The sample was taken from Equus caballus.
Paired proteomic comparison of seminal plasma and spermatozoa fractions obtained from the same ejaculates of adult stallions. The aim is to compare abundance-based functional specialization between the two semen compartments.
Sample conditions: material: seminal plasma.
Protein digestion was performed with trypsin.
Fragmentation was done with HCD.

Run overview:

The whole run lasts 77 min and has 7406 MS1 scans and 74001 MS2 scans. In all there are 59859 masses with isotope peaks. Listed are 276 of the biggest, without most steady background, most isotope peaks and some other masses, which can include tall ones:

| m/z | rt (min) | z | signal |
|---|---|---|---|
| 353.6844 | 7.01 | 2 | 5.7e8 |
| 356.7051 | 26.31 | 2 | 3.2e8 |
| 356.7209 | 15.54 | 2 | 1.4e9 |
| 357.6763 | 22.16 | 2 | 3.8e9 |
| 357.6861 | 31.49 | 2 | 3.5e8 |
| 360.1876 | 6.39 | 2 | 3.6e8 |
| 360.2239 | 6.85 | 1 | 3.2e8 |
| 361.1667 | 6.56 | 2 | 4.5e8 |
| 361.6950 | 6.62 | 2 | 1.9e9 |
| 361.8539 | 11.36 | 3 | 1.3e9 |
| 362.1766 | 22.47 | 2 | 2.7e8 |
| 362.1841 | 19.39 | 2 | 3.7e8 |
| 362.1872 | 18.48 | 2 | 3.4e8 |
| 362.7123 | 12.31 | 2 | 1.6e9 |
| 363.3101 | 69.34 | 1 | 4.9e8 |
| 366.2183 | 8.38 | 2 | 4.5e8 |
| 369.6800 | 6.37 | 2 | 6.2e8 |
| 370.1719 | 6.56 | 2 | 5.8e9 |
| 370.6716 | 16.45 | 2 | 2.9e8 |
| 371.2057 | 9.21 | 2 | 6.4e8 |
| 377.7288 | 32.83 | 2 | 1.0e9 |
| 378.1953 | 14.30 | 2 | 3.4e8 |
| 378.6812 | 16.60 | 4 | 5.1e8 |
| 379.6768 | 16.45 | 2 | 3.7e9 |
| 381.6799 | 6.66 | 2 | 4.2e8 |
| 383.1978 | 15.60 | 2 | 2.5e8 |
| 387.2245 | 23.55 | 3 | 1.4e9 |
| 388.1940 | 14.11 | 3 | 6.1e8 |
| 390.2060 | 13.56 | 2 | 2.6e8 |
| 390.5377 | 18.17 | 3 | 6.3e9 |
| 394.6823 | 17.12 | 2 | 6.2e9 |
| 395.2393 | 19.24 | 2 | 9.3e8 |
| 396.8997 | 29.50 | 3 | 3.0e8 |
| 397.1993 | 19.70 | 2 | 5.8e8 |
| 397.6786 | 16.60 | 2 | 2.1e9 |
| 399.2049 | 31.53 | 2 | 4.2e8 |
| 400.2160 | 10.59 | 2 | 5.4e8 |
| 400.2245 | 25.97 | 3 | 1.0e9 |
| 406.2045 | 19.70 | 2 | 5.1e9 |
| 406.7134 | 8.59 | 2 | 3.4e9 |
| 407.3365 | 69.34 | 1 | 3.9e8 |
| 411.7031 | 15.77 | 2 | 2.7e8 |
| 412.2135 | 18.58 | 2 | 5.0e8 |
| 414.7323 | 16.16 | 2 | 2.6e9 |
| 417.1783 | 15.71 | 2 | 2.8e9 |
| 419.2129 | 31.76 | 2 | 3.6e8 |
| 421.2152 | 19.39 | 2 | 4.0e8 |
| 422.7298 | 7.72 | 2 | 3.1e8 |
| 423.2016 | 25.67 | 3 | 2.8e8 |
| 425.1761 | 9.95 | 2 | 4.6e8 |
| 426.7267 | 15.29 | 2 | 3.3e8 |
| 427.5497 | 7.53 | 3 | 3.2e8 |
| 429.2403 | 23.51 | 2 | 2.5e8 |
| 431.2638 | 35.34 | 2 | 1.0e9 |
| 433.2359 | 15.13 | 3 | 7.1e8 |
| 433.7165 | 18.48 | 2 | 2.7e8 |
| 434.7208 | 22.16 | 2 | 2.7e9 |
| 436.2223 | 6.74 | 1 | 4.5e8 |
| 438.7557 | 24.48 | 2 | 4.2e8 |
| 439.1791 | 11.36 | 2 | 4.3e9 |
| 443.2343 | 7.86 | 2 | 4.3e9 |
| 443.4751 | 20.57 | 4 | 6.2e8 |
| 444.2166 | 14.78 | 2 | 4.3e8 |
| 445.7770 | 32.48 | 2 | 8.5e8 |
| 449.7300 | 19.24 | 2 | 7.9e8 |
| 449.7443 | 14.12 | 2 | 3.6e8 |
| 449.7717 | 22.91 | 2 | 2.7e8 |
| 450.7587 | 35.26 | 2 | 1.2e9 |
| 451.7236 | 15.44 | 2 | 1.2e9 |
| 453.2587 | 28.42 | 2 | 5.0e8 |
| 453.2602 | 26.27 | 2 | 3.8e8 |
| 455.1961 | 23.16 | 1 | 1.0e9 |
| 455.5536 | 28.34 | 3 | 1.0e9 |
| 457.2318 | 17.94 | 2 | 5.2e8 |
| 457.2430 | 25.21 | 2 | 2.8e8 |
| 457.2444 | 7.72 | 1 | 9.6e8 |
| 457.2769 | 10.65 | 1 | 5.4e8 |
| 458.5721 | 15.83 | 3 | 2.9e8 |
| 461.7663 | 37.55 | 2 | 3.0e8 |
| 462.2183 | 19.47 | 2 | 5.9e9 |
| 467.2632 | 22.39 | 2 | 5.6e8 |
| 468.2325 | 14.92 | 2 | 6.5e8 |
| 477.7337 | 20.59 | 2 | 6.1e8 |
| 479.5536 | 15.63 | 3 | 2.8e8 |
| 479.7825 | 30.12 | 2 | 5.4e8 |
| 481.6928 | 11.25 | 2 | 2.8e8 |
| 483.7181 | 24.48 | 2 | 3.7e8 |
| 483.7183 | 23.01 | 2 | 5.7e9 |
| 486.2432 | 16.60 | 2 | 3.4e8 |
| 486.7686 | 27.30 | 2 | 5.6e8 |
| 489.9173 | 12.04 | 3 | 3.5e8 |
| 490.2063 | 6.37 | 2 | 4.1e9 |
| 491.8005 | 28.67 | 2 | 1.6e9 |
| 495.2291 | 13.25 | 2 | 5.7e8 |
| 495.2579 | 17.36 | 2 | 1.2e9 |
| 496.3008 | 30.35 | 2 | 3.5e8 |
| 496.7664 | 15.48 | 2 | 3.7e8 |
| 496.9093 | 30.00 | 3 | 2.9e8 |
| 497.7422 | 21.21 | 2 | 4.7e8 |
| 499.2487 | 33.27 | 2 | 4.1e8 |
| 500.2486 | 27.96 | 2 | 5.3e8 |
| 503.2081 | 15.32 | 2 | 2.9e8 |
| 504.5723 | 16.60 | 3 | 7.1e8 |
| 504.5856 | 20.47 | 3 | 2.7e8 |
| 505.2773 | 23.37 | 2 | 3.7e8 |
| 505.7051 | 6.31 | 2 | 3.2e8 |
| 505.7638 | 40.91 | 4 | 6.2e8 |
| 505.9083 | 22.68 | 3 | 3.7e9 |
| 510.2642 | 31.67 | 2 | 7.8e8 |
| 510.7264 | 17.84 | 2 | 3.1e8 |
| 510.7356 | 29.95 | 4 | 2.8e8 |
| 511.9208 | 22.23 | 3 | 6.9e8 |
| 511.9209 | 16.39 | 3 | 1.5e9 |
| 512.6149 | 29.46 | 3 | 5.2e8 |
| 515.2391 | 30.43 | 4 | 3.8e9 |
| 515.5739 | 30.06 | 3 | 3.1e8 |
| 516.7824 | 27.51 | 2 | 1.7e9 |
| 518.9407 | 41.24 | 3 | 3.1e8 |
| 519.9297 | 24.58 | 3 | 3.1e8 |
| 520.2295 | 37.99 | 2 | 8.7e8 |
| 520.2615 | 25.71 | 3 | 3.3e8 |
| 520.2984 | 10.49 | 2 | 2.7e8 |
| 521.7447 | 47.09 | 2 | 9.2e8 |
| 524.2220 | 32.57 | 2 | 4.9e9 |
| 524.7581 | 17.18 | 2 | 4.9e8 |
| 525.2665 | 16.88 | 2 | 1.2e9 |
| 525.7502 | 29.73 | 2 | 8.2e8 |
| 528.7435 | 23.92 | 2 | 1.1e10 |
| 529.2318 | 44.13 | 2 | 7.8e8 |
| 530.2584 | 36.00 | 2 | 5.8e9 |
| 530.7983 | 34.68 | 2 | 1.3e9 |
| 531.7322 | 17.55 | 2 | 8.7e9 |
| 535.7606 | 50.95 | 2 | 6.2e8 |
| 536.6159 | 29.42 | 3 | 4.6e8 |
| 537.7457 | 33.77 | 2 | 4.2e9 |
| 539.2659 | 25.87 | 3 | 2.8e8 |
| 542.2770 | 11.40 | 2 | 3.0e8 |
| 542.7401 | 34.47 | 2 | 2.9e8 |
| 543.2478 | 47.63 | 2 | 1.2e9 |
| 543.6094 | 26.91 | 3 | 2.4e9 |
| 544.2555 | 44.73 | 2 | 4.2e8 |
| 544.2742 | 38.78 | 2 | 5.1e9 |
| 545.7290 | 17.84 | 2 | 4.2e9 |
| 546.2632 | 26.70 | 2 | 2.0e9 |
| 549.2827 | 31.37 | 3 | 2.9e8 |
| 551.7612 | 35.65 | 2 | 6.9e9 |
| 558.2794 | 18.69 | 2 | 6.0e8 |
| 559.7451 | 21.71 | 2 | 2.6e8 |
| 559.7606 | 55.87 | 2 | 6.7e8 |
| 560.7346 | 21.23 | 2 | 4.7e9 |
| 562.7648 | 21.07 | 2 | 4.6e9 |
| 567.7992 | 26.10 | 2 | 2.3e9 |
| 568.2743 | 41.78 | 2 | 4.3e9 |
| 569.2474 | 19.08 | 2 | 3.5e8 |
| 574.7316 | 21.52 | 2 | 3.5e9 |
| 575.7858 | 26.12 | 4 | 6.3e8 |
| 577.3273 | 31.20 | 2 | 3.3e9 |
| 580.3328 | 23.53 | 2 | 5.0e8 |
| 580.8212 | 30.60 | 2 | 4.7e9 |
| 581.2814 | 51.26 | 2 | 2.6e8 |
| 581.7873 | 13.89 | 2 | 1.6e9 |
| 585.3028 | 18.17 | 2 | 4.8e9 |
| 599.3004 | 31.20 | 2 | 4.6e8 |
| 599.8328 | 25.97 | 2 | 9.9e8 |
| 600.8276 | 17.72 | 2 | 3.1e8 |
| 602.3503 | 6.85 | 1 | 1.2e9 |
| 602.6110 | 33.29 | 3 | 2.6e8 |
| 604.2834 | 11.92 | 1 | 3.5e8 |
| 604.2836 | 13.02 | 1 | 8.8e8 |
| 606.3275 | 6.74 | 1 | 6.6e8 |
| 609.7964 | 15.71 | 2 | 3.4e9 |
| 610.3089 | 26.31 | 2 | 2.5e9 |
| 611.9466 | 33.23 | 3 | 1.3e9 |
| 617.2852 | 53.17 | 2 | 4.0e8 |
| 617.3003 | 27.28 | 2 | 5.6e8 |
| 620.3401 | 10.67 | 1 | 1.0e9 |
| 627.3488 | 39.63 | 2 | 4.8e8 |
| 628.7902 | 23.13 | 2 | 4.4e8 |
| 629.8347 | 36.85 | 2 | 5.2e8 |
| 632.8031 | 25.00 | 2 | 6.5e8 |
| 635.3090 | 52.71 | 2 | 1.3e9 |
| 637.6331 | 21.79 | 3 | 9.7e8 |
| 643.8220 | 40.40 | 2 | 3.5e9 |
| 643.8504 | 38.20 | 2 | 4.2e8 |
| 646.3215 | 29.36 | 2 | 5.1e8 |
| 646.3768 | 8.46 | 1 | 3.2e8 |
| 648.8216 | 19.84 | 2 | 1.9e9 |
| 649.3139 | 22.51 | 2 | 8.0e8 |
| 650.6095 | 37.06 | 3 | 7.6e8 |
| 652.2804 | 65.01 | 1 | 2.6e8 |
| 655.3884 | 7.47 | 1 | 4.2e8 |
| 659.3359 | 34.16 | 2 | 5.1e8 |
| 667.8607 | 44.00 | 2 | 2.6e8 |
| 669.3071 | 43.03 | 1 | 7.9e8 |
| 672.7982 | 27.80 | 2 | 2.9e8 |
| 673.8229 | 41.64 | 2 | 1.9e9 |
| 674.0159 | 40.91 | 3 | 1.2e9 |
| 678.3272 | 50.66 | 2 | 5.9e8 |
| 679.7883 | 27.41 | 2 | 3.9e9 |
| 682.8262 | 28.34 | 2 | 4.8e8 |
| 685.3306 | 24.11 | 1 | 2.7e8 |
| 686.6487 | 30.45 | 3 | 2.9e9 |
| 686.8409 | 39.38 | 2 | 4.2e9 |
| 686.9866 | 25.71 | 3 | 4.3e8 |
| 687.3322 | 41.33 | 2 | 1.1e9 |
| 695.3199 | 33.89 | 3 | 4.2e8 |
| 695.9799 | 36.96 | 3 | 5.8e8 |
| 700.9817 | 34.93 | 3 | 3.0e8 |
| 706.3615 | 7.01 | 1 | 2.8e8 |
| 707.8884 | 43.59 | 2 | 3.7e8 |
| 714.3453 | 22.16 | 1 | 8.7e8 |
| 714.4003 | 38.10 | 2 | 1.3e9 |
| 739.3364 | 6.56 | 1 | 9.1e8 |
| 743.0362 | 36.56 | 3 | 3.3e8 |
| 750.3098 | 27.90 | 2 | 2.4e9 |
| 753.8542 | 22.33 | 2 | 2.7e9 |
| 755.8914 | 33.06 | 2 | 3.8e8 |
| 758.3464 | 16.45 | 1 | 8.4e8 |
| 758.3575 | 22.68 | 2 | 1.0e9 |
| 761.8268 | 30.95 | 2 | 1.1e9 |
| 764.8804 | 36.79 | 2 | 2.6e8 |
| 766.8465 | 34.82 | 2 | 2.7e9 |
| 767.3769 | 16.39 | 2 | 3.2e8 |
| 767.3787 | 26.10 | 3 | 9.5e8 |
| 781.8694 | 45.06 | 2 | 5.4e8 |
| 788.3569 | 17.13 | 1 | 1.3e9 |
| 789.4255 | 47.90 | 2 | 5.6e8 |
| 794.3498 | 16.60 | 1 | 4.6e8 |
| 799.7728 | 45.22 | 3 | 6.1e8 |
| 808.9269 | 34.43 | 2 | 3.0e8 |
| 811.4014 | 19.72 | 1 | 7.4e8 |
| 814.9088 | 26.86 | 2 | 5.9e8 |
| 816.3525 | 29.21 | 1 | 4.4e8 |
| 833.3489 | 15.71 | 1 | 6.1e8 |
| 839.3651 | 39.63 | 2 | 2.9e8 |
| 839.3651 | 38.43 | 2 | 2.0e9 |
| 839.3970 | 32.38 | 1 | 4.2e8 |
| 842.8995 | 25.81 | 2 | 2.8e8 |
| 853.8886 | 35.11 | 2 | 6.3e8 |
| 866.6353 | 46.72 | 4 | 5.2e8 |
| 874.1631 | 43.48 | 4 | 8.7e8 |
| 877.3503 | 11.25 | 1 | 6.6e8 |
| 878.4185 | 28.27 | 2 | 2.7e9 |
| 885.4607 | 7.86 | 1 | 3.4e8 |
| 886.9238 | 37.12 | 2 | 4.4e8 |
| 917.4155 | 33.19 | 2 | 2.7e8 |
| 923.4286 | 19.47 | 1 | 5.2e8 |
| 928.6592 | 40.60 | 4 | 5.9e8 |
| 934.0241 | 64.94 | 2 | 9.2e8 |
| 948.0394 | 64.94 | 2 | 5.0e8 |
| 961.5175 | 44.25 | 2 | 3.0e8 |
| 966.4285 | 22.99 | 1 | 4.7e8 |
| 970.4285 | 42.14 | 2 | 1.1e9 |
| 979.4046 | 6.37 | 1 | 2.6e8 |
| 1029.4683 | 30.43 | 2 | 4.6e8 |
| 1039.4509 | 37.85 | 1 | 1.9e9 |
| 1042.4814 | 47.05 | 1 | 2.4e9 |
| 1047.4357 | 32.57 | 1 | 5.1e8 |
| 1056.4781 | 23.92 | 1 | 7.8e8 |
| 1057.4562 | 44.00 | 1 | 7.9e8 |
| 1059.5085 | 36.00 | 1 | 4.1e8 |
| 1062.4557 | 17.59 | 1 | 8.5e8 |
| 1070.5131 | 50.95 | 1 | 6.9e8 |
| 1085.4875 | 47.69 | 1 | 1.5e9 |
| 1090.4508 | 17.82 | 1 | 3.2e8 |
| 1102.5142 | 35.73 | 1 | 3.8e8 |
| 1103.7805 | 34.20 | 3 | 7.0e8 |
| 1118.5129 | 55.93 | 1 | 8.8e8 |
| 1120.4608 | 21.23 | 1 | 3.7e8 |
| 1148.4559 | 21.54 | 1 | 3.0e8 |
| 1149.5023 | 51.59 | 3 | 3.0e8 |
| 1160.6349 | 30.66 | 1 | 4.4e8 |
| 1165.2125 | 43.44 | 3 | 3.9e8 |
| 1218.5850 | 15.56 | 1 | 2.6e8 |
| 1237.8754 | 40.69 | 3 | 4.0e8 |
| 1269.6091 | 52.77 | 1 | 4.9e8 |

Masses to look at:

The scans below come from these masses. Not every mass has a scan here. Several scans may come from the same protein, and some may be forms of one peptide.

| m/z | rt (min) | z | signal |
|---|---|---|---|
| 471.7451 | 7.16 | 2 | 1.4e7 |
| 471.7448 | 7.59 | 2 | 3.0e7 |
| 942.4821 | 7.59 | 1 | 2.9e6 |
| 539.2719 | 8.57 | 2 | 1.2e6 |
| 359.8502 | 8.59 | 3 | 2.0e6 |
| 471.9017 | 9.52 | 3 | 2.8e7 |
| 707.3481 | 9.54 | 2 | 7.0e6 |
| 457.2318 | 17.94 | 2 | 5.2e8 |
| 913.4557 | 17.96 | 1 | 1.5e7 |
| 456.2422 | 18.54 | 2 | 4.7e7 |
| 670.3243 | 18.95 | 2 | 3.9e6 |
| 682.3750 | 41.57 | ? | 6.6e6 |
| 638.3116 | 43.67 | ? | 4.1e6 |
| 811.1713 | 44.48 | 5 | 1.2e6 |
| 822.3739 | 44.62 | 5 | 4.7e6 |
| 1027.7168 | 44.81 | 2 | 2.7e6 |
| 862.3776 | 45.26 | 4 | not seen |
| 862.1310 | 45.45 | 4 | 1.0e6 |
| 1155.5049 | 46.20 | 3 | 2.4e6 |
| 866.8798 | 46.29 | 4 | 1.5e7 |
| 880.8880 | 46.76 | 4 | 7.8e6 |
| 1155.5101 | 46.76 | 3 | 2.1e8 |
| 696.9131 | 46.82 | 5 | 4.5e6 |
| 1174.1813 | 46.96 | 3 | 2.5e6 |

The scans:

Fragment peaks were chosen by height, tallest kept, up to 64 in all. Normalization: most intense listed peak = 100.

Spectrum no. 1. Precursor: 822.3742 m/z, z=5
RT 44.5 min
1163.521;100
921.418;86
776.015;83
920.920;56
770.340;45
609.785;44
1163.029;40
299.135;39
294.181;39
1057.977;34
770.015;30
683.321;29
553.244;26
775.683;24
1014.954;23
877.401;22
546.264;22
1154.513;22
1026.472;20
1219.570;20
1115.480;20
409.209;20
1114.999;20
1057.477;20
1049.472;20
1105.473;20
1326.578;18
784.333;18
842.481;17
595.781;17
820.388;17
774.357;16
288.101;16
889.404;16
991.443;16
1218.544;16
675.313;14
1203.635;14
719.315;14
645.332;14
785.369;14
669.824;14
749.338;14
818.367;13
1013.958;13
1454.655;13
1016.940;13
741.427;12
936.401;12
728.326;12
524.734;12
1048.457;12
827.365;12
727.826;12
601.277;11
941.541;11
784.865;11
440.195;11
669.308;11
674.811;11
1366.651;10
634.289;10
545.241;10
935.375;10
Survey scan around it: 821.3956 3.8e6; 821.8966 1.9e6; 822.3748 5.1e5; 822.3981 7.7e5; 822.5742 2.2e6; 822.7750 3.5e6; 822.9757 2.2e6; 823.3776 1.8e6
Candidates, best first:
1. AVGTMK(+57.02)C(+57.02)GENLFMSSIPNSWSDAIQNWHDEVHDFK | moderate
2. AVGTMKC(+57.02)GE(+57.02)NLFMSSIPNSWSDAIQNWHDEVHDFK | very low
Peak annotations, taking the likeliest candidate: 294.181 y2, 299.135 int(PNS), 409.209 y3, 546.264 y4, 553.244 b10^2, 601.277 b11-NH3^2, 609.785 b11^2, 645.332 b6, 674.811 b12-NH3^2, 675.313 b12-NH3^2 M+1, 683.321 b12^2, 719.315 y11-NH3^2, 727.826 y11^2, 728.326 y11^2 M+1, 775.683 y19^3, 827.365 b15-NH3^2, 877.401 y14^2, 889.404 y7, 920.920 y15^2, 921.418 y15^2 M+1, 991.443 b9, 1013.958 y16^2, 1026.472 y8, 1048.457 y17-H2O^2, 1057.477 y17^2, 1057.977 y17^2 M+1, 1105.473 b10, 1154.513 y19-NH3^2, 1163.029 y19^2, 1218.544 b11, 1219.570 y20^2, 1326.578 y10, 1454.655 y11

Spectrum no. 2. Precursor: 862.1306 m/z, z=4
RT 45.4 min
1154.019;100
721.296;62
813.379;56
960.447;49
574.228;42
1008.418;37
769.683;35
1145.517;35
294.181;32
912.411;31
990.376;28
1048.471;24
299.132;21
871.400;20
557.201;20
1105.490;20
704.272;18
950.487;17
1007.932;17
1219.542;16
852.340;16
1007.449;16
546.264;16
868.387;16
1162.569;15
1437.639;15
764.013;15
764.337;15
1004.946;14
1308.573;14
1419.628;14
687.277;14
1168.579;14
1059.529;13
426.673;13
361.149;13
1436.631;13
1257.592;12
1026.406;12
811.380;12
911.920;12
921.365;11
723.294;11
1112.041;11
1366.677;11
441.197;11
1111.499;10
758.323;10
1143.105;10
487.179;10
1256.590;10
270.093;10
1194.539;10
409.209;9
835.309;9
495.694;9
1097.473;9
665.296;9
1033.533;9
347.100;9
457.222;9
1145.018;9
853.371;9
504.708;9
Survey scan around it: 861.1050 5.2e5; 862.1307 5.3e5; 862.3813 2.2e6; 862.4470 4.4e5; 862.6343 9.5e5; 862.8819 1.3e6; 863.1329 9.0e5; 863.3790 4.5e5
Candidates, best first:
1. C(+57.02)GENLFMSSIPNSWSDAIQNWHD(-18.01)EVHDFK | moderate
2. C(+57.02)GENLFMSSIPNSWSDAIQNWHDE(-18.01)VHDFK | very low
Peak annotations, taking the likeliest candidate: 294.181 y2, 347.100 b3, 361.149 int(SWS), 409.209 y3, 546.264 y4, 557.201 b5-NH3, 574.228 b5, 687.277 int(PNSWSD), 704.272 b6-NH3, 721.296 b6, 769.683 y19^3, 835.309 b7-NH3, 852.340 b7, 853.371 y7-H2O, 868.387 y14^2, 871.400 y7, 911.920 y15^2, 921.365 b8-H2O, 1004.946 y16^2, 1026.406 b9, 1048.471 y17^2, 1105.490 y18^2, 1145.018 y19-H2O^2, 1145.517 y19-NH3^2, 1154.019 y19^2, 1194.539 y9, 1308.573 y10, 1419.628 b13-H2O, 1436.631 y11, 1437.639 b13

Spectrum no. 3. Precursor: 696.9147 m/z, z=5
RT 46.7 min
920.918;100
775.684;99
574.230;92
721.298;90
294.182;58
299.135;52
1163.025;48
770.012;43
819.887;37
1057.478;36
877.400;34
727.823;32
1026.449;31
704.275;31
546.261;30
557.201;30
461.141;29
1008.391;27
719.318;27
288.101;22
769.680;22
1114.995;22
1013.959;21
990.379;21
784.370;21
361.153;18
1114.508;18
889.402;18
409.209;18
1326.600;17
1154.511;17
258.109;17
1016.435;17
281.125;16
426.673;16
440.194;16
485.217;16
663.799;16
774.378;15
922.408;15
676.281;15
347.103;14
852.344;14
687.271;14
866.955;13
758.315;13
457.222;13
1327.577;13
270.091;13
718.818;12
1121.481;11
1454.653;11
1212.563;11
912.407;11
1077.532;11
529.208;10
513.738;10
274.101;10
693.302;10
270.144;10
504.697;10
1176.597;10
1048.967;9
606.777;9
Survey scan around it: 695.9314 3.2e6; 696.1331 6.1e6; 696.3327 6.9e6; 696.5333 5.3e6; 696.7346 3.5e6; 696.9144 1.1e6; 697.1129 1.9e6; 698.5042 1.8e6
Candidates, best first:
1. C(+57.02)GENLFMSSIP(+15.99)NSWSDAIQNWHDEVHDFK as its M+1 isotope | moderate
2. C(+57.02)GENLFM(+15.99)SSIPNSWSDAIQNWHDEVHDFK as its M+1 isotope | very low
Peak annotations, taking the likeliest candidate: 294.182 y2, 347.103 b3, 361.153 int(SWS), 409.209 y3, 461.141 b4, 513.738 y8^2, 546.261 y4, 557.201 b5-NH3, 574.230 b5, 606.777 y9^2, 663.799 y10^2, 693.302 precursor-NH3^5, 704.275 b6-NH3, 718.818 y11-H2O^2, 719.318 y11-NH3^2, 721.298 b6, 727.823 y11^2, 774.378 y6, 784.370 y12^2, 819.887 y13^2, 852.344 b7, 877.400 y14^2, 889.402 y7, 912.407 y15-NH3^2, 920.918 y15^2, 1008.391 b9-H2O, 1013.959 y16^2, 1048.967 y17-NH3^2, 1057.478 y17^2, 1114.508 y18^2, 1121.481 b10-H2O, 1212.563 y9, 1326.600 y10, 1454.653 y11

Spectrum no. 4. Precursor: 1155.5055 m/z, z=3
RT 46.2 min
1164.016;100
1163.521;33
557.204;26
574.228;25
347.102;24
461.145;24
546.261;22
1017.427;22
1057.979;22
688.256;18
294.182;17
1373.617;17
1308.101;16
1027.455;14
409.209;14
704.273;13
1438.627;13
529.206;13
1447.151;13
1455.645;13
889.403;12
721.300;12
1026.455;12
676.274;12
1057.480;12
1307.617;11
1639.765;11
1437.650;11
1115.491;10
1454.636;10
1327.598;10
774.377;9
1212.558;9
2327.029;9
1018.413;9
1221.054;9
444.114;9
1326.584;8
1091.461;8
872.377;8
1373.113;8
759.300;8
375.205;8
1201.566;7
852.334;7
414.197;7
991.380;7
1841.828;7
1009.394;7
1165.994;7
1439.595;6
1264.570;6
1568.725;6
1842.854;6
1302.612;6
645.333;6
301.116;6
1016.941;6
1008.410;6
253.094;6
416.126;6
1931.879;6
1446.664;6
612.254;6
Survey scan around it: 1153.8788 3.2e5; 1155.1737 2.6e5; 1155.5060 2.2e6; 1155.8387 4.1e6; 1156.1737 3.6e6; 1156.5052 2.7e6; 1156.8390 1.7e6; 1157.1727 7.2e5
Candidates, best first:
1. C(+57.02)GENLFMSSIPNSWSDAIQ(+0.98)NWHDEVHDFK | moderate
2. C(+57.02)GENLFMSSIPNSWSDAIQN(+0.98)WHDEVHDFK | very low
3. C(+57.02)GENLFMSSIPN(+0.98)SWSDAIQNWHDEVHDFK | very low
Peak annotations, taking the likeliest candidate: 253.094 int(HD), 294.182 y2, 301.116 int(GEN), 347.102 b3, 375.205 int(NLF), 409.209 y3, 414.197 int(GENL), 444.114 b4-NH3, 461.145 b4, 546.261 y4, 557.204 b5-NH3, 574.228 b5, 645.333 y5, 704.273 b6-NH3, 721.300 b6, 774.377 y6, 852.334 b7, 872.377 y7-NH3, 889.403 y7, 1008.410 b9-H2O, 1009.394 b9-NH3, 1026.455 y8, 1027.455 y8 M+1, 1057.979 y17^2, 1163.521 y19^2, 1212.558 y9, 1326.584 y10, 1327.598 y10 M+1, 1437.650 y24-NH3^2, 1438.627 y11-NH3, 1455.645 y11, 1568.725 y12, 1639.765 y13, 1841.828 y15

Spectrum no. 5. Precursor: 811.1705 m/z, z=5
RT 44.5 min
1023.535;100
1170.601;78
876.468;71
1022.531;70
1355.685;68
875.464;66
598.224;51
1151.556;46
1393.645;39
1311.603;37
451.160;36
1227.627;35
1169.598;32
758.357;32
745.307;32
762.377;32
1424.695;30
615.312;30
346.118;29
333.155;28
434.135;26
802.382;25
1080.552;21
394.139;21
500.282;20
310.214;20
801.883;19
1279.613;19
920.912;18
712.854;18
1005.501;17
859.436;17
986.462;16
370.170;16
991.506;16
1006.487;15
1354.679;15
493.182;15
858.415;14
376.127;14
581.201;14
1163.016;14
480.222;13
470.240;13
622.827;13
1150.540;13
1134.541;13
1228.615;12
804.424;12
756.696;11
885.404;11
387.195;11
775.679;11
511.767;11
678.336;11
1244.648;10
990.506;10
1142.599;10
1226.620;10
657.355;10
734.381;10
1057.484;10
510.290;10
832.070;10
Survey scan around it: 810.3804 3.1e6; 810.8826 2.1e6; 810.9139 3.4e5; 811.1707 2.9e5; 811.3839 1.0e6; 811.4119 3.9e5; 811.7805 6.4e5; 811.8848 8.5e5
Candidates, best first: none found

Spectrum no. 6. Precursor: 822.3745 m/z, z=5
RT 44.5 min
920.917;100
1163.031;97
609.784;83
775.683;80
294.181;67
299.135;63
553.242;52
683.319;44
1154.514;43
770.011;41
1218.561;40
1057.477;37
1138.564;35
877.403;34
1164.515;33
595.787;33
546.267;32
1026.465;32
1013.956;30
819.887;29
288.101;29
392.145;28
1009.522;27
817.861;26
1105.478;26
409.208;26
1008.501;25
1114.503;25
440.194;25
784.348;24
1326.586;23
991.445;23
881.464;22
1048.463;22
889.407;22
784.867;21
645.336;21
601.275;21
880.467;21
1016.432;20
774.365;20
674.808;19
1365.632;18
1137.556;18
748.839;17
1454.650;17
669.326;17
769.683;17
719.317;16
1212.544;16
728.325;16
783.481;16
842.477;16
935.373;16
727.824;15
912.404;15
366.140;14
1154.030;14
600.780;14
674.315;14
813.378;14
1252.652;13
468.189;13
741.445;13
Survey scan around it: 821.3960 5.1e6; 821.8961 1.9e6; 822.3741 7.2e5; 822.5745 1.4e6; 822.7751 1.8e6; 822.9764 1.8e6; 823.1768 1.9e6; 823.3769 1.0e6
Candidates, best first:
1. AVGTMK(+57.02)C(+57.02)GENLFMSSIPNSWSDAIQNWHDEVHDFK | moderate
2. AVGTMKC(+57.02)GE(+57.02)NLFMSSIPNSWSDAIQNWHDEVHDFK | very low
Peak annotations, taking the likeliest candidate: 294.181 y2, 299.135 int(PNS), 409.208 y3, 546.267 y4, 553.242 b10^2, 600.780 b11-H2O^2, 601.275 b11-NH3^2, 609.784 b11^2, 645.336 b6, 674.315 b12-H2O^2, 674.808 b12-NH3^2, 683.319 b12^2, 719.317 y11-NH3^2, 727.824 y11^2, 728.325 y11^2 M+1, 748.839 b13^2, 775.683 y19^3, 813.378 y20^3, 819.887 y13^2, 877.403 y14^2, 889.407 y7, 912.404 y15-NH3^2, 920.917 y15^2, 1013.956 y16^2, 1026.465 y8, 1048.463 y17-H2O^2, 1057.477 y17^2, 1105.478 b10, 1114.503 y18^2, 1154.514 y19-NH3^2, 1212.544 y9, 1218.561 b11, 1326.586 y10, 1365.632 b12, 1454.650 y11

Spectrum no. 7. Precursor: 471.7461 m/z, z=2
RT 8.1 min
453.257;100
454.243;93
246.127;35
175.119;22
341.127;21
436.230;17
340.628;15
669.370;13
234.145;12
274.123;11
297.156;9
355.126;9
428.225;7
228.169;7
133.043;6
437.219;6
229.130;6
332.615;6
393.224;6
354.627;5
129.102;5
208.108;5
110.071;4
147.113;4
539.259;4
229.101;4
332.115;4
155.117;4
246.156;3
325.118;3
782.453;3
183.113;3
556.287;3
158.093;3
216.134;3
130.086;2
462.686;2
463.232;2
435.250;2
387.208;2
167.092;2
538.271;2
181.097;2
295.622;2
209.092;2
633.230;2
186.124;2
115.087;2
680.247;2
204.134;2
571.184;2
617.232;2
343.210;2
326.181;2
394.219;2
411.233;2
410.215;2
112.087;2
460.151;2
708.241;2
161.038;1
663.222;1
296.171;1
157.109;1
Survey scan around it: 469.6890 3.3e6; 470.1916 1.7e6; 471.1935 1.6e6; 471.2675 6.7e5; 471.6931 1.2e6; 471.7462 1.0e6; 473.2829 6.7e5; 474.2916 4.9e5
Candidates, best first:
1. C(+57.02)LLQH(+57.02)SK | high
Peak annotations: 110.071 imm(H), 129.102 y1-H2O, 130.086 y1-NH3, 133.043 a1, 147.113 y1, 216.134 y2-H2O, 234.145 y2, 246.127 a2, 274.123 b2, 326.181 y5-H2O^2, 387.208 b3, 410.215 y3-H2O, 428.225 y3, 436.230 int(LQH(+57.02)), 463.232 precursor-NH3^2, 538.271 y4-H2O, 539.259 y4-NH3, 556.287 y4, 669.370 y5, 782.453 y6

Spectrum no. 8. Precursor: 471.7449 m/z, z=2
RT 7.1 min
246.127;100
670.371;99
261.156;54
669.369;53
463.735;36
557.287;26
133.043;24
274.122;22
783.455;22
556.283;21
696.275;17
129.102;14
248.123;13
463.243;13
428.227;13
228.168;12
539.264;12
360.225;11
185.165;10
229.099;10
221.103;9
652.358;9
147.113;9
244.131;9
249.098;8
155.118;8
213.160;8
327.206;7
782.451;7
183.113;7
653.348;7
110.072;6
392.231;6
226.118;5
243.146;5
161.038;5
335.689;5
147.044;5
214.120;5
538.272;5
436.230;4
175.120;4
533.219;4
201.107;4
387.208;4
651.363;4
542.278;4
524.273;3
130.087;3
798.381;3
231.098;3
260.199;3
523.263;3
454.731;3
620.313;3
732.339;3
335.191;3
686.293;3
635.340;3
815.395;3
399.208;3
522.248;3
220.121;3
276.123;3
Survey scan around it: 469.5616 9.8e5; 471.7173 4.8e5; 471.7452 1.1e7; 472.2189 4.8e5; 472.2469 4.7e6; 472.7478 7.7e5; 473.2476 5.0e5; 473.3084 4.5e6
Same precursor as scan 7. Shared peaks include scan 7's b2, b3, y1, y3, y4, y5 and y6.
Candidates, best first:
1. C(+57.02)LLQH(+57.02)SK | moderate
Peak annotations: 110.072 imm(H), 129.102 y1-H2O, 130.087 y1-NH3, 133.043 a1, 147.113 y1, 246.127 a2, 274.122 b2, 335.191 y5^2, 387.208 b3, 428.227 y3, 436.230 int(LQH(+57.02)), 523.263 int(LQH(+57.02)S), 538.272 y4-H2O, 539.264 y4-NH3, 556.283 y4, 651.363 y5-H2O, 669.369 y5, 782.451 y6

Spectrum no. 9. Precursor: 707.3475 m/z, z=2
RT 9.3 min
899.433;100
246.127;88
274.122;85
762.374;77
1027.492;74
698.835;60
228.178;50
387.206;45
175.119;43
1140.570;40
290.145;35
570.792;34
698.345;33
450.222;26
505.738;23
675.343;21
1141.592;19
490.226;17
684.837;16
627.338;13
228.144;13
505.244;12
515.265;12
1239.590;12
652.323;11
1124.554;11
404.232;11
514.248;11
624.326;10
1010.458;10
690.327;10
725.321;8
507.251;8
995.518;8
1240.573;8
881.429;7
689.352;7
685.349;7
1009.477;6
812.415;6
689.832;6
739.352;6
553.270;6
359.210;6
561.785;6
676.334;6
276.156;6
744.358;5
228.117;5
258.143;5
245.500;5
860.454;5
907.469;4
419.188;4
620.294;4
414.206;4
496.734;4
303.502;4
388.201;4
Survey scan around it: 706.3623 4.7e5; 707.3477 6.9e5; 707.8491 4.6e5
Compared with scan 7, this peptide measures about 471.20 Da heavier. The peaks in common include scan 7's b2 and b3. Moved by the same mass: that scan's y3 to 899.433 (y7 here), y4 to 1027.492 (y8 here), y5 to 1140.570 (y9 here).
Candidates, best first:
1. C(+57.02)LLQHSK(+57.02)AEDR | high
Peak annotations: 175.119 y1, 246.127 a2, 274.122 b2, 290.145 y2, 359.210 a3, 387.206 b3, 419.188 y3, 450.222 y7^2, 490.226 y4, 505.244 y8-H2O^2, 505.738 y8-NH3^2, 514.248 y8^2, 515.265 b4, 561.785 y9-H2O^2, 570.792 y9^2, 620.294 b10^2, 624.326 a5, 627.338 y10^2, 652.323 b5, 675.343 y5, 698.345 precursor-H2O^2, 698.835 precursor-NH3^2, 739.352 b6, 744.358 y6-H2O, 762.374 y6, 881.429 y7-H2O, 899.433 y7, 995.518 b8, 1009.477 y8-H2O, 1010.458 y8-NH3, 1027.492 y8, 1124.554 b9, 1140.570 y9, 1239.590 b10

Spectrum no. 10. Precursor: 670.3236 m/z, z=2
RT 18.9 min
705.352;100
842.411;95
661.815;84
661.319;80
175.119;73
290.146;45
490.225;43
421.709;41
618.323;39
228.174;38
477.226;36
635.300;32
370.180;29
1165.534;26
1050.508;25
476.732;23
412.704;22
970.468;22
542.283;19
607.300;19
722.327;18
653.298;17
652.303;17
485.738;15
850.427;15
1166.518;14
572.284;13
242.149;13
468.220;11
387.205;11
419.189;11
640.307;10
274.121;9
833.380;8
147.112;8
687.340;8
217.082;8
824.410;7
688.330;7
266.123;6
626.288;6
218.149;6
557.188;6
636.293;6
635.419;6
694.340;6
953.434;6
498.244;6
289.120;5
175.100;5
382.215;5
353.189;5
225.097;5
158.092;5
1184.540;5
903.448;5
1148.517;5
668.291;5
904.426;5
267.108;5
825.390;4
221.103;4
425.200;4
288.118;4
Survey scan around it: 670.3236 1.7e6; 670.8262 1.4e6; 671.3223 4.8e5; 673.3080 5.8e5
Candidates, best first: no reliable match

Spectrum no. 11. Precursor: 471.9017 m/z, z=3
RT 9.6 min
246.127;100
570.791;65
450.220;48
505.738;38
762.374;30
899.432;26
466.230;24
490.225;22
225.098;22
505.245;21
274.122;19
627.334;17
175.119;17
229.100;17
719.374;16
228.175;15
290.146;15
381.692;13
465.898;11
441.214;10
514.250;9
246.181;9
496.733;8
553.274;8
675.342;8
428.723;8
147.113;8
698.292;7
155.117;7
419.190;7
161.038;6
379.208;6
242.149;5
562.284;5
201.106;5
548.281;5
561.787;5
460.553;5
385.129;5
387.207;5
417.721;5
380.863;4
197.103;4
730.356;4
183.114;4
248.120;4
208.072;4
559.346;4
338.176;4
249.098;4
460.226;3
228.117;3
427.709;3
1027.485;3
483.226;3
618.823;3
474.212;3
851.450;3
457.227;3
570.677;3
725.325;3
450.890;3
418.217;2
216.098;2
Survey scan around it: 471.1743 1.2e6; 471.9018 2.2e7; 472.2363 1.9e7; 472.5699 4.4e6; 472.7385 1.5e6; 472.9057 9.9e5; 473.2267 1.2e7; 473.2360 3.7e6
Same neutral mass as scan 9, at another charge and at about the same time. Shared peaks include that scan's y5, y6, y7, y7^2, y8, y8^2, y9^2 and y10^2.
Candidates, best first:
1. C(+57.02)LLQHSK(+57.02)AEDR | high
Peak annotations: 175.119 y1, 197.103 int(HS-CO), 225.098 int(HS), 242.149 int(LQ), 246.127 a2, 274.122 b2, 290.146 y2, 338.176 y5^2, 379.208 int(LQH), 380.863 y9^3, 381.692 y6^2, 387.207 b3, 419.190 y3, 441.214 y7-H2O^2, 450.220 y7^2, 465.898 precursor-H2O^3, 466.230 precursor-NH3^3, 490.225 y4, 505.245 y8-H2O^2, 505.738 y8-NH3^2, 514.250 y8^2, 561.787 y9-H2O^2, 562.284 y9-NH3^2, 570.791 y9^2, 618.823 y10-NH3^2, 627.334 y10^2, 675.342 y5, 762.374 y6, 899.432 y7, 1027.485 y8

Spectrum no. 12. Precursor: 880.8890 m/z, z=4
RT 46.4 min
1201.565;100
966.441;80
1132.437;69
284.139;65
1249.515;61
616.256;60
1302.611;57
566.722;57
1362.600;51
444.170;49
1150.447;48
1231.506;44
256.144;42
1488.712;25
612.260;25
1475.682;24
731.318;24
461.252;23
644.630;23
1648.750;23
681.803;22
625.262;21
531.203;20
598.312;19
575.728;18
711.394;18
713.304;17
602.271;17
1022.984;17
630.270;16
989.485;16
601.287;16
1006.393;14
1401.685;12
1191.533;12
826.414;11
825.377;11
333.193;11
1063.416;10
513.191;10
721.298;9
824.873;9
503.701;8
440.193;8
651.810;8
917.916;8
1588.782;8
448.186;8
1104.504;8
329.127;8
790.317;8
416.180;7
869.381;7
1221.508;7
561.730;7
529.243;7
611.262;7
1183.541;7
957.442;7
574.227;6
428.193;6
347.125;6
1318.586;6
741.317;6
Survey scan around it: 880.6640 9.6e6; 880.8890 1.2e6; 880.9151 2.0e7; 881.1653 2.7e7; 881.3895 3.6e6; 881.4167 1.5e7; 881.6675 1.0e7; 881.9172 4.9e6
Candidates, best first: no confident match

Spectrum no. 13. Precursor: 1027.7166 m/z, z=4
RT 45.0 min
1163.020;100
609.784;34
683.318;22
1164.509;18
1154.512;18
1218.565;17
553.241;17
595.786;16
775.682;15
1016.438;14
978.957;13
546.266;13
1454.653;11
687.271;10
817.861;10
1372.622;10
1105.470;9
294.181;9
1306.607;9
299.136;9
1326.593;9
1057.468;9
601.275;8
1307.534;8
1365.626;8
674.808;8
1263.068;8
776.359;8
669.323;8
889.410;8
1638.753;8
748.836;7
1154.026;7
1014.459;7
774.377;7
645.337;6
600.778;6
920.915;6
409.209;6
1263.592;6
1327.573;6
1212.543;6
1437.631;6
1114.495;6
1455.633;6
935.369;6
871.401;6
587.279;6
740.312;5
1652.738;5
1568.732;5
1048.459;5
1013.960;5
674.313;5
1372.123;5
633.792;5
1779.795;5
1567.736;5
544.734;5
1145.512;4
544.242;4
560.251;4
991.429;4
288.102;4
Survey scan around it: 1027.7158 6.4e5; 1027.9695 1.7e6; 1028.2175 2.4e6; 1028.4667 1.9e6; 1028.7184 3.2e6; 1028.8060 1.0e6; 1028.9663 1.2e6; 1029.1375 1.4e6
Candidates, best first:
1. AVGTMK(+57.02)C(+57.02)GENLFMSSIPNSWSDAIQNWHDEVHDFK | moderate
2. AVGTMKC(+57.02)GE(+57.02)NLFMSSIPNSWSDAIQNWHDEVHDFK | very low
Peak annotations, taking the likeliest candidate: 294.181 y2, 299.136 int(PNS), 409.209 y3, 544.242 b10-H2O^2, 544.734 b10-NH3^2, 546.266 y4, 553.241 b10^2, 600.778 b11-H2O^2, 601.275 b11-NH3^2, 609.784 b11^2, 645.337 b6, 674.313 b12-H2O^2, 674.808 b12-NH3^2, 683.318 b12^2, 687.271 int(PNSWSD), 740.312 b13-NH3^2, 748.836 b13^2, 774.377 y6, 775.682 y19^3, 871.401 y22^3, 889.410 y7, 920.915 y15^2, 991.429 b9, 1013.960 y16^2, 1014.459 y16^2 M+1, 1048.459 y17-H2O^2, 1057.468 y17^2, 1105.470 b10, 1114.495 y18^2, 1154.026 y19-H2O^2, 1154.512 y19-NH3^2, 1163.020 y19^2, 1212.543 y9, 1218.565 b11, 1263.068 y21^2, 1306.607 y22^2, 1326.593 y10, 1365.626 b12, 1372.123 y23^2, 1372.622 y23^2 M+1, 1437.631 y11-NH3, 1454.653 y11, 1567.736 y12, 1568.732 y12 M+1, 1638.753 y13, 1652.738 b15-H2O

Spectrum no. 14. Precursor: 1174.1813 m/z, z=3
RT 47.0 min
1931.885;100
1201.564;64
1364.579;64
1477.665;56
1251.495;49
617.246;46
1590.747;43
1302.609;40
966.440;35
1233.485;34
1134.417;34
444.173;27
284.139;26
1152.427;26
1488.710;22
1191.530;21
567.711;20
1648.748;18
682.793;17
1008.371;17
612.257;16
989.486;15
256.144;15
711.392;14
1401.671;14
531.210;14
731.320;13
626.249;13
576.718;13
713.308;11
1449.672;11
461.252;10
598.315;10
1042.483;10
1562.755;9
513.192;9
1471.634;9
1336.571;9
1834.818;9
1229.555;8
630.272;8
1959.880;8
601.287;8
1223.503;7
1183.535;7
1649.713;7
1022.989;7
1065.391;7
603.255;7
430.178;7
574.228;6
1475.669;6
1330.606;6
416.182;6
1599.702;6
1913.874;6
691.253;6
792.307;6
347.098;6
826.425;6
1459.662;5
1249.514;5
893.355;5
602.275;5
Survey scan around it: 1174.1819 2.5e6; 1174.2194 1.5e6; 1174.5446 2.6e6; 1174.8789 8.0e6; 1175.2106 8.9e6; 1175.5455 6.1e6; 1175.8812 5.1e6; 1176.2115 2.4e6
Candidates, best first: no peptide assigned

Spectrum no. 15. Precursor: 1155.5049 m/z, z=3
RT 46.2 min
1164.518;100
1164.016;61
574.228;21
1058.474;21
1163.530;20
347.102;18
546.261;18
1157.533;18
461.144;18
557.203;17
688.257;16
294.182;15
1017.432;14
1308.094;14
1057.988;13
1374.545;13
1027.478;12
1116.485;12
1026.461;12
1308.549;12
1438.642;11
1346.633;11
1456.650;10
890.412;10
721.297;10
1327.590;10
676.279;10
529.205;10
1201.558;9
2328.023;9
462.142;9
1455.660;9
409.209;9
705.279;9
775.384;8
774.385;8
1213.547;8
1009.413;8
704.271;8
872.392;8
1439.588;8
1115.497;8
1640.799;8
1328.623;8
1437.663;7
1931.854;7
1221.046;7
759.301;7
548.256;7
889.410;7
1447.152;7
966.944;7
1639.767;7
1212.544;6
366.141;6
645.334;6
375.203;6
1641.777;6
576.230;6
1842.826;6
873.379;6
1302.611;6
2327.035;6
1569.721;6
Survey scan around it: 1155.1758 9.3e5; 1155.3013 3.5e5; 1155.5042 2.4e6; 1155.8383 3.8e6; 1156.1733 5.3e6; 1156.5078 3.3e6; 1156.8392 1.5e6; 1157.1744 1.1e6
Candidates, best first:
1. C(+57.02)GENLFMSSIPNSWSDAIQN(+0.98)WHDEVHDFK | high
Peak annotations: 294.182 y2, 347.102 b3, 375.203 int(NLF), 409.209 y3, 461.144 b4, 546.261 y4, 557.203 b5-NH3, 574.228 b5, 645.334 y5, 704.271 b6-NH3, 721.297 b6, 774.385 y6, 775.384 y6 M+1, 872.392 y7-NH3, 889.410 y7, 1026.461 y8, 1163.530 y19^2, 1212.544 y9, 1213.547 y9 M+1, 1327.590 y10, 1639.767 y13

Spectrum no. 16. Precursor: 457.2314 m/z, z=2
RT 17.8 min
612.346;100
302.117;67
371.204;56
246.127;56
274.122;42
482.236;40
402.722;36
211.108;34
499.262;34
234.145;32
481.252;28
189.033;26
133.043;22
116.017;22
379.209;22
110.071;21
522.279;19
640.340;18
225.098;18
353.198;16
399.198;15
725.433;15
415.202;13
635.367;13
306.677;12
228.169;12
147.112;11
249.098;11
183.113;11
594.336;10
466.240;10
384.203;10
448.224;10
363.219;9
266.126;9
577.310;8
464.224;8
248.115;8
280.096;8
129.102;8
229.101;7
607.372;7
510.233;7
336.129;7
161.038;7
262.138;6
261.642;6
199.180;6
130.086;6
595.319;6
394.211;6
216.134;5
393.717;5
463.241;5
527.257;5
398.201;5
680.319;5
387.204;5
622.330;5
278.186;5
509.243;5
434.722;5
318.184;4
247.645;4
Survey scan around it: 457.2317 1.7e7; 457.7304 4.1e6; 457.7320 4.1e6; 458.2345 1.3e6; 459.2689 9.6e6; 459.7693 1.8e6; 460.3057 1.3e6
Candidates, best first:
1. (+27.99)-C(+57.02)LLQHSK | high
Peak annotations: 110.071 imm(H), 129.102 y1-H2O, 130.086 y1-NH3, 133.043 imm(C(cam)), 147.112 y1, 161.038 a1, 189.033 b1, 216.134 y2-H2O, 225.098 int(HS), 234.145 y2, 266.126 int(QH), 274.122 a2, 302.117 b2, 306.677 y5^2, 363.219 y6^2, 371.204 y3, 379.209 int(LQH), 387.204 a3, 415.202 b3, 448.224 precursor-H2O^2, 466.240 int(LQHS), 481.252 y4-H2O, 482.236 y4-NH3, 499.262 y4, 594.336 y5-H2O, 595.319 y5-NH3, 612.346 y5, 680.319 b5, 725.433 y6

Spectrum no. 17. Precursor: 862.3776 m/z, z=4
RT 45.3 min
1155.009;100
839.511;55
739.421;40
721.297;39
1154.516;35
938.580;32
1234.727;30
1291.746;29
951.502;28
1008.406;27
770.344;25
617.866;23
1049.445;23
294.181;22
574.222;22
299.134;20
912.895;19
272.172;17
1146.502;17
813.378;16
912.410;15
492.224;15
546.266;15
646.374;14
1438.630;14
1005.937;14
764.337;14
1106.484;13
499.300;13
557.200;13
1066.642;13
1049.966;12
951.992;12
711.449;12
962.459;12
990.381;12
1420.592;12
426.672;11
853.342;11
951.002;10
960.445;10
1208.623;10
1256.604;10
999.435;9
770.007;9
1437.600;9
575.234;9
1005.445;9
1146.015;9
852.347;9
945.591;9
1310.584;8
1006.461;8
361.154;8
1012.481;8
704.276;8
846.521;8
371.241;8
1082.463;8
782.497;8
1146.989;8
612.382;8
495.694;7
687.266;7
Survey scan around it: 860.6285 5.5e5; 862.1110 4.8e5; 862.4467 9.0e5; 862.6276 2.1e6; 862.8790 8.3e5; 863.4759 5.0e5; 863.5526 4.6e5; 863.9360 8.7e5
Candidates, best first:
1. C(+57.02)GENLFMSSIPNSWSDAIQN(-17.03)WHDEVHDFK | very low
2. C(+57.02)GENLFMSSIPNSWSDAIQ(-17.03)NWHDEVHDFK | very low
Peak annotations, taking the likeliest candidate: 294.181 y2, 299.134 int(PNS), 361.154 int(SWS), 546.266 y4, 557.200 b5-NH3, 574.222 b5, 704.276 b6-NH3, 721.297 b6, 770.007 y19^3, 770.344 y19^3 M+1, 852.347 b7, 912.410 y15^2, 1005.445 y16^2, 1008.406 b9-H2O, 1146.015 y19-NH3^2, 1154.516 y19^2, 1420.592 b13-NH3, 1437.600 b13

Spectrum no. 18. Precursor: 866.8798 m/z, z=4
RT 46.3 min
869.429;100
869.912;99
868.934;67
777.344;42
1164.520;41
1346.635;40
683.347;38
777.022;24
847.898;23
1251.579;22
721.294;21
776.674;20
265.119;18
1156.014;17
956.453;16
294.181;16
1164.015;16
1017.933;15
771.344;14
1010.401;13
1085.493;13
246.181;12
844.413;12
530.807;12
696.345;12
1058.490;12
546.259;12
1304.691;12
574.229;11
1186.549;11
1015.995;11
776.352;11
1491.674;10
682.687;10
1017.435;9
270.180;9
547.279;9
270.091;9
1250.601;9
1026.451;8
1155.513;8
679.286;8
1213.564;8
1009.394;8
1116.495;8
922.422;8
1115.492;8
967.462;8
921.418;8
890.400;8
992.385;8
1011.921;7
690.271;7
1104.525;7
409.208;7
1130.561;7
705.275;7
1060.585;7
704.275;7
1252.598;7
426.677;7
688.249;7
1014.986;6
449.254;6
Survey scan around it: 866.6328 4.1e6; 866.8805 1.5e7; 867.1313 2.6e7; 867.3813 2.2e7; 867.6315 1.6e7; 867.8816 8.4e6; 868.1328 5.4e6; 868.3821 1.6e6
Candidates, best first:
1. C(+57.02)GENLFMSSIPNSWSDAIQN(+0.98)WHDEVHDFK | low
2. C(+57.02)GENLFMSSIPNSWSDAIQ(+0.98)NWHDEVHDFK | very low
3. C(+57.02)GENLFMSSIPN(+0.98)SWSDAIQNWHDEVHDFK | very low
Peak annotations, taking the likeliest candidate: 265.119 y4-NH3^2, 294.181 y2, 409.208 y3, 546.259 y4, 574.229 b5, 704.275 b6-NH3, 721.294 b6, 776.352 y12-NH3^2, 921.418 y15^2, 1009.394 b9-NH3, 1026.451 y8

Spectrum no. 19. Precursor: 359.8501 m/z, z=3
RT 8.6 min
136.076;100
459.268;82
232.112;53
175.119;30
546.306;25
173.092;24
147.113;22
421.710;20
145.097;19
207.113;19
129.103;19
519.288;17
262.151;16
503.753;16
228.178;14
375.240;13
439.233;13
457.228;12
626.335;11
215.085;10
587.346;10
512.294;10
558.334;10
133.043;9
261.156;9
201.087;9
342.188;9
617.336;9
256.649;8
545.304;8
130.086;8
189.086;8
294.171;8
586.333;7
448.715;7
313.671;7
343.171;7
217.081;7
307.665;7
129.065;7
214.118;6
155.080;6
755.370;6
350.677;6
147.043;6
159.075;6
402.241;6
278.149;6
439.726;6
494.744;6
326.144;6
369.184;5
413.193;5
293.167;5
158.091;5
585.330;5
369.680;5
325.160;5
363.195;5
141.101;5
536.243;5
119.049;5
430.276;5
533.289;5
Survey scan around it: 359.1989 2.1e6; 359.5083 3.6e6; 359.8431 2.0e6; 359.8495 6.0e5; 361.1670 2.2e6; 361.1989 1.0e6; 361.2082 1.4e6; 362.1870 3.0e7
Candidates, best first:
1. AEDRAVGTMK | high
Peak annotations: 129.103 y1-H2O, 130.086 y1-NH3, 147.113 y1, 173.092 a2, 201.087 b2, 278.149 y2, 439.233 y8^2, 494.744 y9-H2O^2, 503.753 y9^2

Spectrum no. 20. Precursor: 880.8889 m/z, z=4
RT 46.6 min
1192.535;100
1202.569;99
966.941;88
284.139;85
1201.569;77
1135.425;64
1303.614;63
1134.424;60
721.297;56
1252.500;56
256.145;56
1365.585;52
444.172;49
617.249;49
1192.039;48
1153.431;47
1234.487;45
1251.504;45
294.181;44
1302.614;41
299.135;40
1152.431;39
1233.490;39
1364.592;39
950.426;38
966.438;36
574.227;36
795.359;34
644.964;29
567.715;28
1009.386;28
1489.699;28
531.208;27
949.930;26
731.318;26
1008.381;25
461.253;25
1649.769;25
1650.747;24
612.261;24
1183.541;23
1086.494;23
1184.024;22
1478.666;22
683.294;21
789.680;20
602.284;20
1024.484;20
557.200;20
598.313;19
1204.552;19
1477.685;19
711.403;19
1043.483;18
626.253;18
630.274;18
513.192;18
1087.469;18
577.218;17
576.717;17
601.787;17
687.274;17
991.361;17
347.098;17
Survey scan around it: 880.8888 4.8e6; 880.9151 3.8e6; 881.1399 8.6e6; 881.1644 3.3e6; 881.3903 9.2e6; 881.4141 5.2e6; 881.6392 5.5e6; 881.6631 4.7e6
Candidates, best first: no reliable match

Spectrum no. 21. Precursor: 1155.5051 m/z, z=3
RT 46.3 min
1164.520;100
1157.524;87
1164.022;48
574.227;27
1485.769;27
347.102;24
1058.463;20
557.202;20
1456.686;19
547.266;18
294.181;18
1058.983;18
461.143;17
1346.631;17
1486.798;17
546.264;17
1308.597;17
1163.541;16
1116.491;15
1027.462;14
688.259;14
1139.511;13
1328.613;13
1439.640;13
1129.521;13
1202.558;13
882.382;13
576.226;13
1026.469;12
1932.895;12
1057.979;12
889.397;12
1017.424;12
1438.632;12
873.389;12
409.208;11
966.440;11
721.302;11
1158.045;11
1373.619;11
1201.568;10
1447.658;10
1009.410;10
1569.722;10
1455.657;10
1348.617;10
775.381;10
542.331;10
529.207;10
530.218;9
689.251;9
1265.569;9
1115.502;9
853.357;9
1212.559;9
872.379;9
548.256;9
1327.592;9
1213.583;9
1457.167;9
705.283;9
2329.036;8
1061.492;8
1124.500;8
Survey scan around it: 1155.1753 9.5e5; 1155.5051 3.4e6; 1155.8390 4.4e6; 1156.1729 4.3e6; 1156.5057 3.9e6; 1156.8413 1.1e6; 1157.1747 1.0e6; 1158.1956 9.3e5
Same precursor as scan 15 and at about the same time. The peaks in common include scan 15's b6, y2, y3, y4, y7, y8, y9 and y10.
Candidates, best first:
1. C(+57.02)GENLFMSSIPNSWSDAIQN(+0.98)WHDEVHDFK | moderate
2. C(+57.02)GENLFMSSIPN(+0.98)SWSDAIQNWHDEVHDFK | very low
Peak annotations, taking the likeliest candidate: 294.181 y2, 347.102 b3, 409.208 y3, 461.143 b4, 546.264 y4, 557.202 b5-NH3, 574.227 b5, 721.302 b6, 872.379 y7-NH3, 889.397 y7, 1026.469 y8, 1057.979 y17^2, 1212.559 y9, 1327.592 y10, 1455.657 y11

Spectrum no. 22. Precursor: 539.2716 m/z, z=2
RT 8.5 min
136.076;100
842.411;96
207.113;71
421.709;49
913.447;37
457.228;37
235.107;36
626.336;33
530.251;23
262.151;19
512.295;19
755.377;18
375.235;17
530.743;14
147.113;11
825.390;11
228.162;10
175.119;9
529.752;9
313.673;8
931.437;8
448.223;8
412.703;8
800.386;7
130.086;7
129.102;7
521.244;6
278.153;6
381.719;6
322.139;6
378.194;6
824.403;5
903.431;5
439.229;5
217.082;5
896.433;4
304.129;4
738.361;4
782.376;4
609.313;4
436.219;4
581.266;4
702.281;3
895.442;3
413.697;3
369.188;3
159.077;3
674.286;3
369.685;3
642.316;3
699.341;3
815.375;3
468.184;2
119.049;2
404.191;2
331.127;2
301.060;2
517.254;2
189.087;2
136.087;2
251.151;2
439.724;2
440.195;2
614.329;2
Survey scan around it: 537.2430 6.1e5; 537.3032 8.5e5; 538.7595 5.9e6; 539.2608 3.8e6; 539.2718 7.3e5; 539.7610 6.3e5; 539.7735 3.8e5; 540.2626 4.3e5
Same neutral mass as scan 19, at another charge and at about the same time. Recurring here: scan 19's y1, y2 and y8^2.
Candidates, best first:
1. AEDRAVGTMK | high
Peak annotations: 129.102 y1-H2O, 130.086 y1-NH3, 147.113 y1, 278.153 y2, 381.719 y7^2, 436.219 y4, 439.229 y8^2, 614.329 a6, 642.316 b6, 699.341 b7, 782.376 b8-H2O, 800.386 b8, 903.431 a9, 931.437 b9
Apparently also in the isolation window: YASENHLSR/2 at m/z 538.76, with 175.119 y1, 235.107 b2, 262.151 y2, 322.139 b3, 375.235 y3, 512.295 y4, 626.336 y5, 702.281 b6, 755.377 y6, 842.411 y7, 913.447 y8

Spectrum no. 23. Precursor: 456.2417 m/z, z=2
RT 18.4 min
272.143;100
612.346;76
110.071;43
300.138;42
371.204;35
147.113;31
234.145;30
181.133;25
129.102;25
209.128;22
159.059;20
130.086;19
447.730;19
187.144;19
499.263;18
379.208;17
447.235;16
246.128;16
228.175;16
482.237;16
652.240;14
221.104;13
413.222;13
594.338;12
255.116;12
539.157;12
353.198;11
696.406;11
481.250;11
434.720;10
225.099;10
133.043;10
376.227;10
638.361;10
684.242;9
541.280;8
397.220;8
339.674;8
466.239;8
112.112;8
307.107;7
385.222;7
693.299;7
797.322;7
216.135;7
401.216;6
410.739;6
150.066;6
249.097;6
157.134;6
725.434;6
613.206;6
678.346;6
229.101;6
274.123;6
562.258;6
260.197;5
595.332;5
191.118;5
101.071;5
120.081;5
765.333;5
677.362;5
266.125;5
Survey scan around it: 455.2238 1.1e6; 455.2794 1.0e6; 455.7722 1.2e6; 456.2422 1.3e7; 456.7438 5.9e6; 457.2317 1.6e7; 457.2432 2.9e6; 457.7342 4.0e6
Compared with scan 16, this peptide measures about 1.98 Da lighter. Recurring here: scan 16's y1, y2, y3, y4, y5 and y6. Shifted by that mass: that scan's b2 to 300.138, b3 to 413.222, b5 to 678.346.
Candidates, best first:
1. (+26.02)-C(+57.02)LLQHSK | high
Peak annotations: 101.071 imm(Q), 110.071 imm(H), 129.102 y1-H2O, 130.086 y1-NH3, 133.043 imm(C(cam)), 147.113 y1, 159.059 a1, 216.135 y2-H2O, 225.099 int(HS), 234.145 y2, 266.125 int(QH), 272.143 a2, 300.138 b2, 339.674 b5^2, 353.198 y3-H2O, 371.204 y3, 379.208 int(LQH), 413.222 b3, 447.235 precursor-H2O^2, 447.730 precursor-NH3^2, 466.239 int(LQHS), 481.250 y4-H2O, 482.237 y4-NH3, 499.263 y4, 541.280 b4, 594.338 y5-H2O, 612.346 y5, 678.346 b5, 725.434 y6

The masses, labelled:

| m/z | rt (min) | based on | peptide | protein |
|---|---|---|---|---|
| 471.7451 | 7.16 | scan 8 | C(+57.02)LLQH(+57.02)SK (uncertain) | CRISP3, if the peptide is right |
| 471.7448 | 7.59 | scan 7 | C(+57.02)LLQH(+57.02)SK | CRISP3 |
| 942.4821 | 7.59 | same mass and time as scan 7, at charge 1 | C(+57.02)LLQH(+57.02)SK | CRISP3 |
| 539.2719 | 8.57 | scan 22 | AEDRAVGTMK | CRISP3 |
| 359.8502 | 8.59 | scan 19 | AEDRAVGTMK | CRISP3 |
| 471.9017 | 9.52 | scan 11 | C(+57.02)LLQHSK(+57.02)AEDR | CRISP3 |
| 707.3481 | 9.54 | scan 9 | C(+57.02)LLQHSK(+57.02)AEDR | CRISP3 |
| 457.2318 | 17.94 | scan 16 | (+27.99)-C(+57.02)LLQHSK | CRISP3 |
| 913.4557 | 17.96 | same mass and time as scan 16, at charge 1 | (+27.99)-C(+57.02)LLQHSK | CRISP3 |
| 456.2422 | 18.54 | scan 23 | (+26.02)-C(+57.02)LLQHSK | CRISP3 |
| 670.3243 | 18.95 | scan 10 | not assigned | - |
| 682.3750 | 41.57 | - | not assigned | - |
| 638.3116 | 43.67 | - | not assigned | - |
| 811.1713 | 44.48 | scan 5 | not assigned | - |
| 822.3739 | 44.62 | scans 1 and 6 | AVGTMK(+57.02)C(+57.02)GENLFMSSIPNSWSDAIQNWHDEVHDFK (uncertain) | CRISP3, if the peptide is right |
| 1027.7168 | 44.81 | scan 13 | AVGTMK(+57.02)C(+57.02)GENLFMSSIPNSWSDAIQNWHDEVHDFK (uncertain) | CRISP3, if the peptide is right |
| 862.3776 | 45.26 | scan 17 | C(+57.02)GENLFMSSIPNSWSDAIQN(-17.03)WHDEVHDFK (only a guess) | CRISP3, if the peptide is right |
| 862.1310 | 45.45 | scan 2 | C(+57.02)GENLFMSSIPNSWSDAIQNWHD(-18.01)EVHDFK (site uncertain) | CRISP3 |
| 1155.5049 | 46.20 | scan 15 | C(+57.02)GENLFMSSIPNSWSDAIQN(+0.98)WHDEVHDFK | CRISP3 |
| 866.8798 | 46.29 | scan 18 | C(+57.02)GENLFMSSIPNSWSDAIQN(+0.98)WHDEVHDFK (site uncertain) | CRISP3 |
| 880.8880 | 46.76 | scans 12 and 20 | not assigned | - |
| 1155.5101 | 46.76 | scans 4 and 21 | C(+57.02)GENLFMSSIPNSWSDAIQ(+0.98)NWHDEVHDFK (site uncertain) | CRISP3 |
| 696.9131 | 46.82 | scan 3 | C(+57.02)GENLFMSSIP(+15.99)NSWSDAIQNWHDEVHDFK as its M+1 isotope (site uncertain) | CRISP3 |
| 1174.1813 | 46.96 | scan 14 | not assigned | - |

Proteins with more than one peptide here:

- Scans 2, 3, 4, 7, 9, 11, 15, 16, 18, 19, 22 and 23: 4 peptides of Cysteine-rich secretory protein 3 (CRISP3, O19010). These scans cover residues 79-124 of its 245 residues. Scans 1, 6, 8, 13, 17 and 21 may belong here too.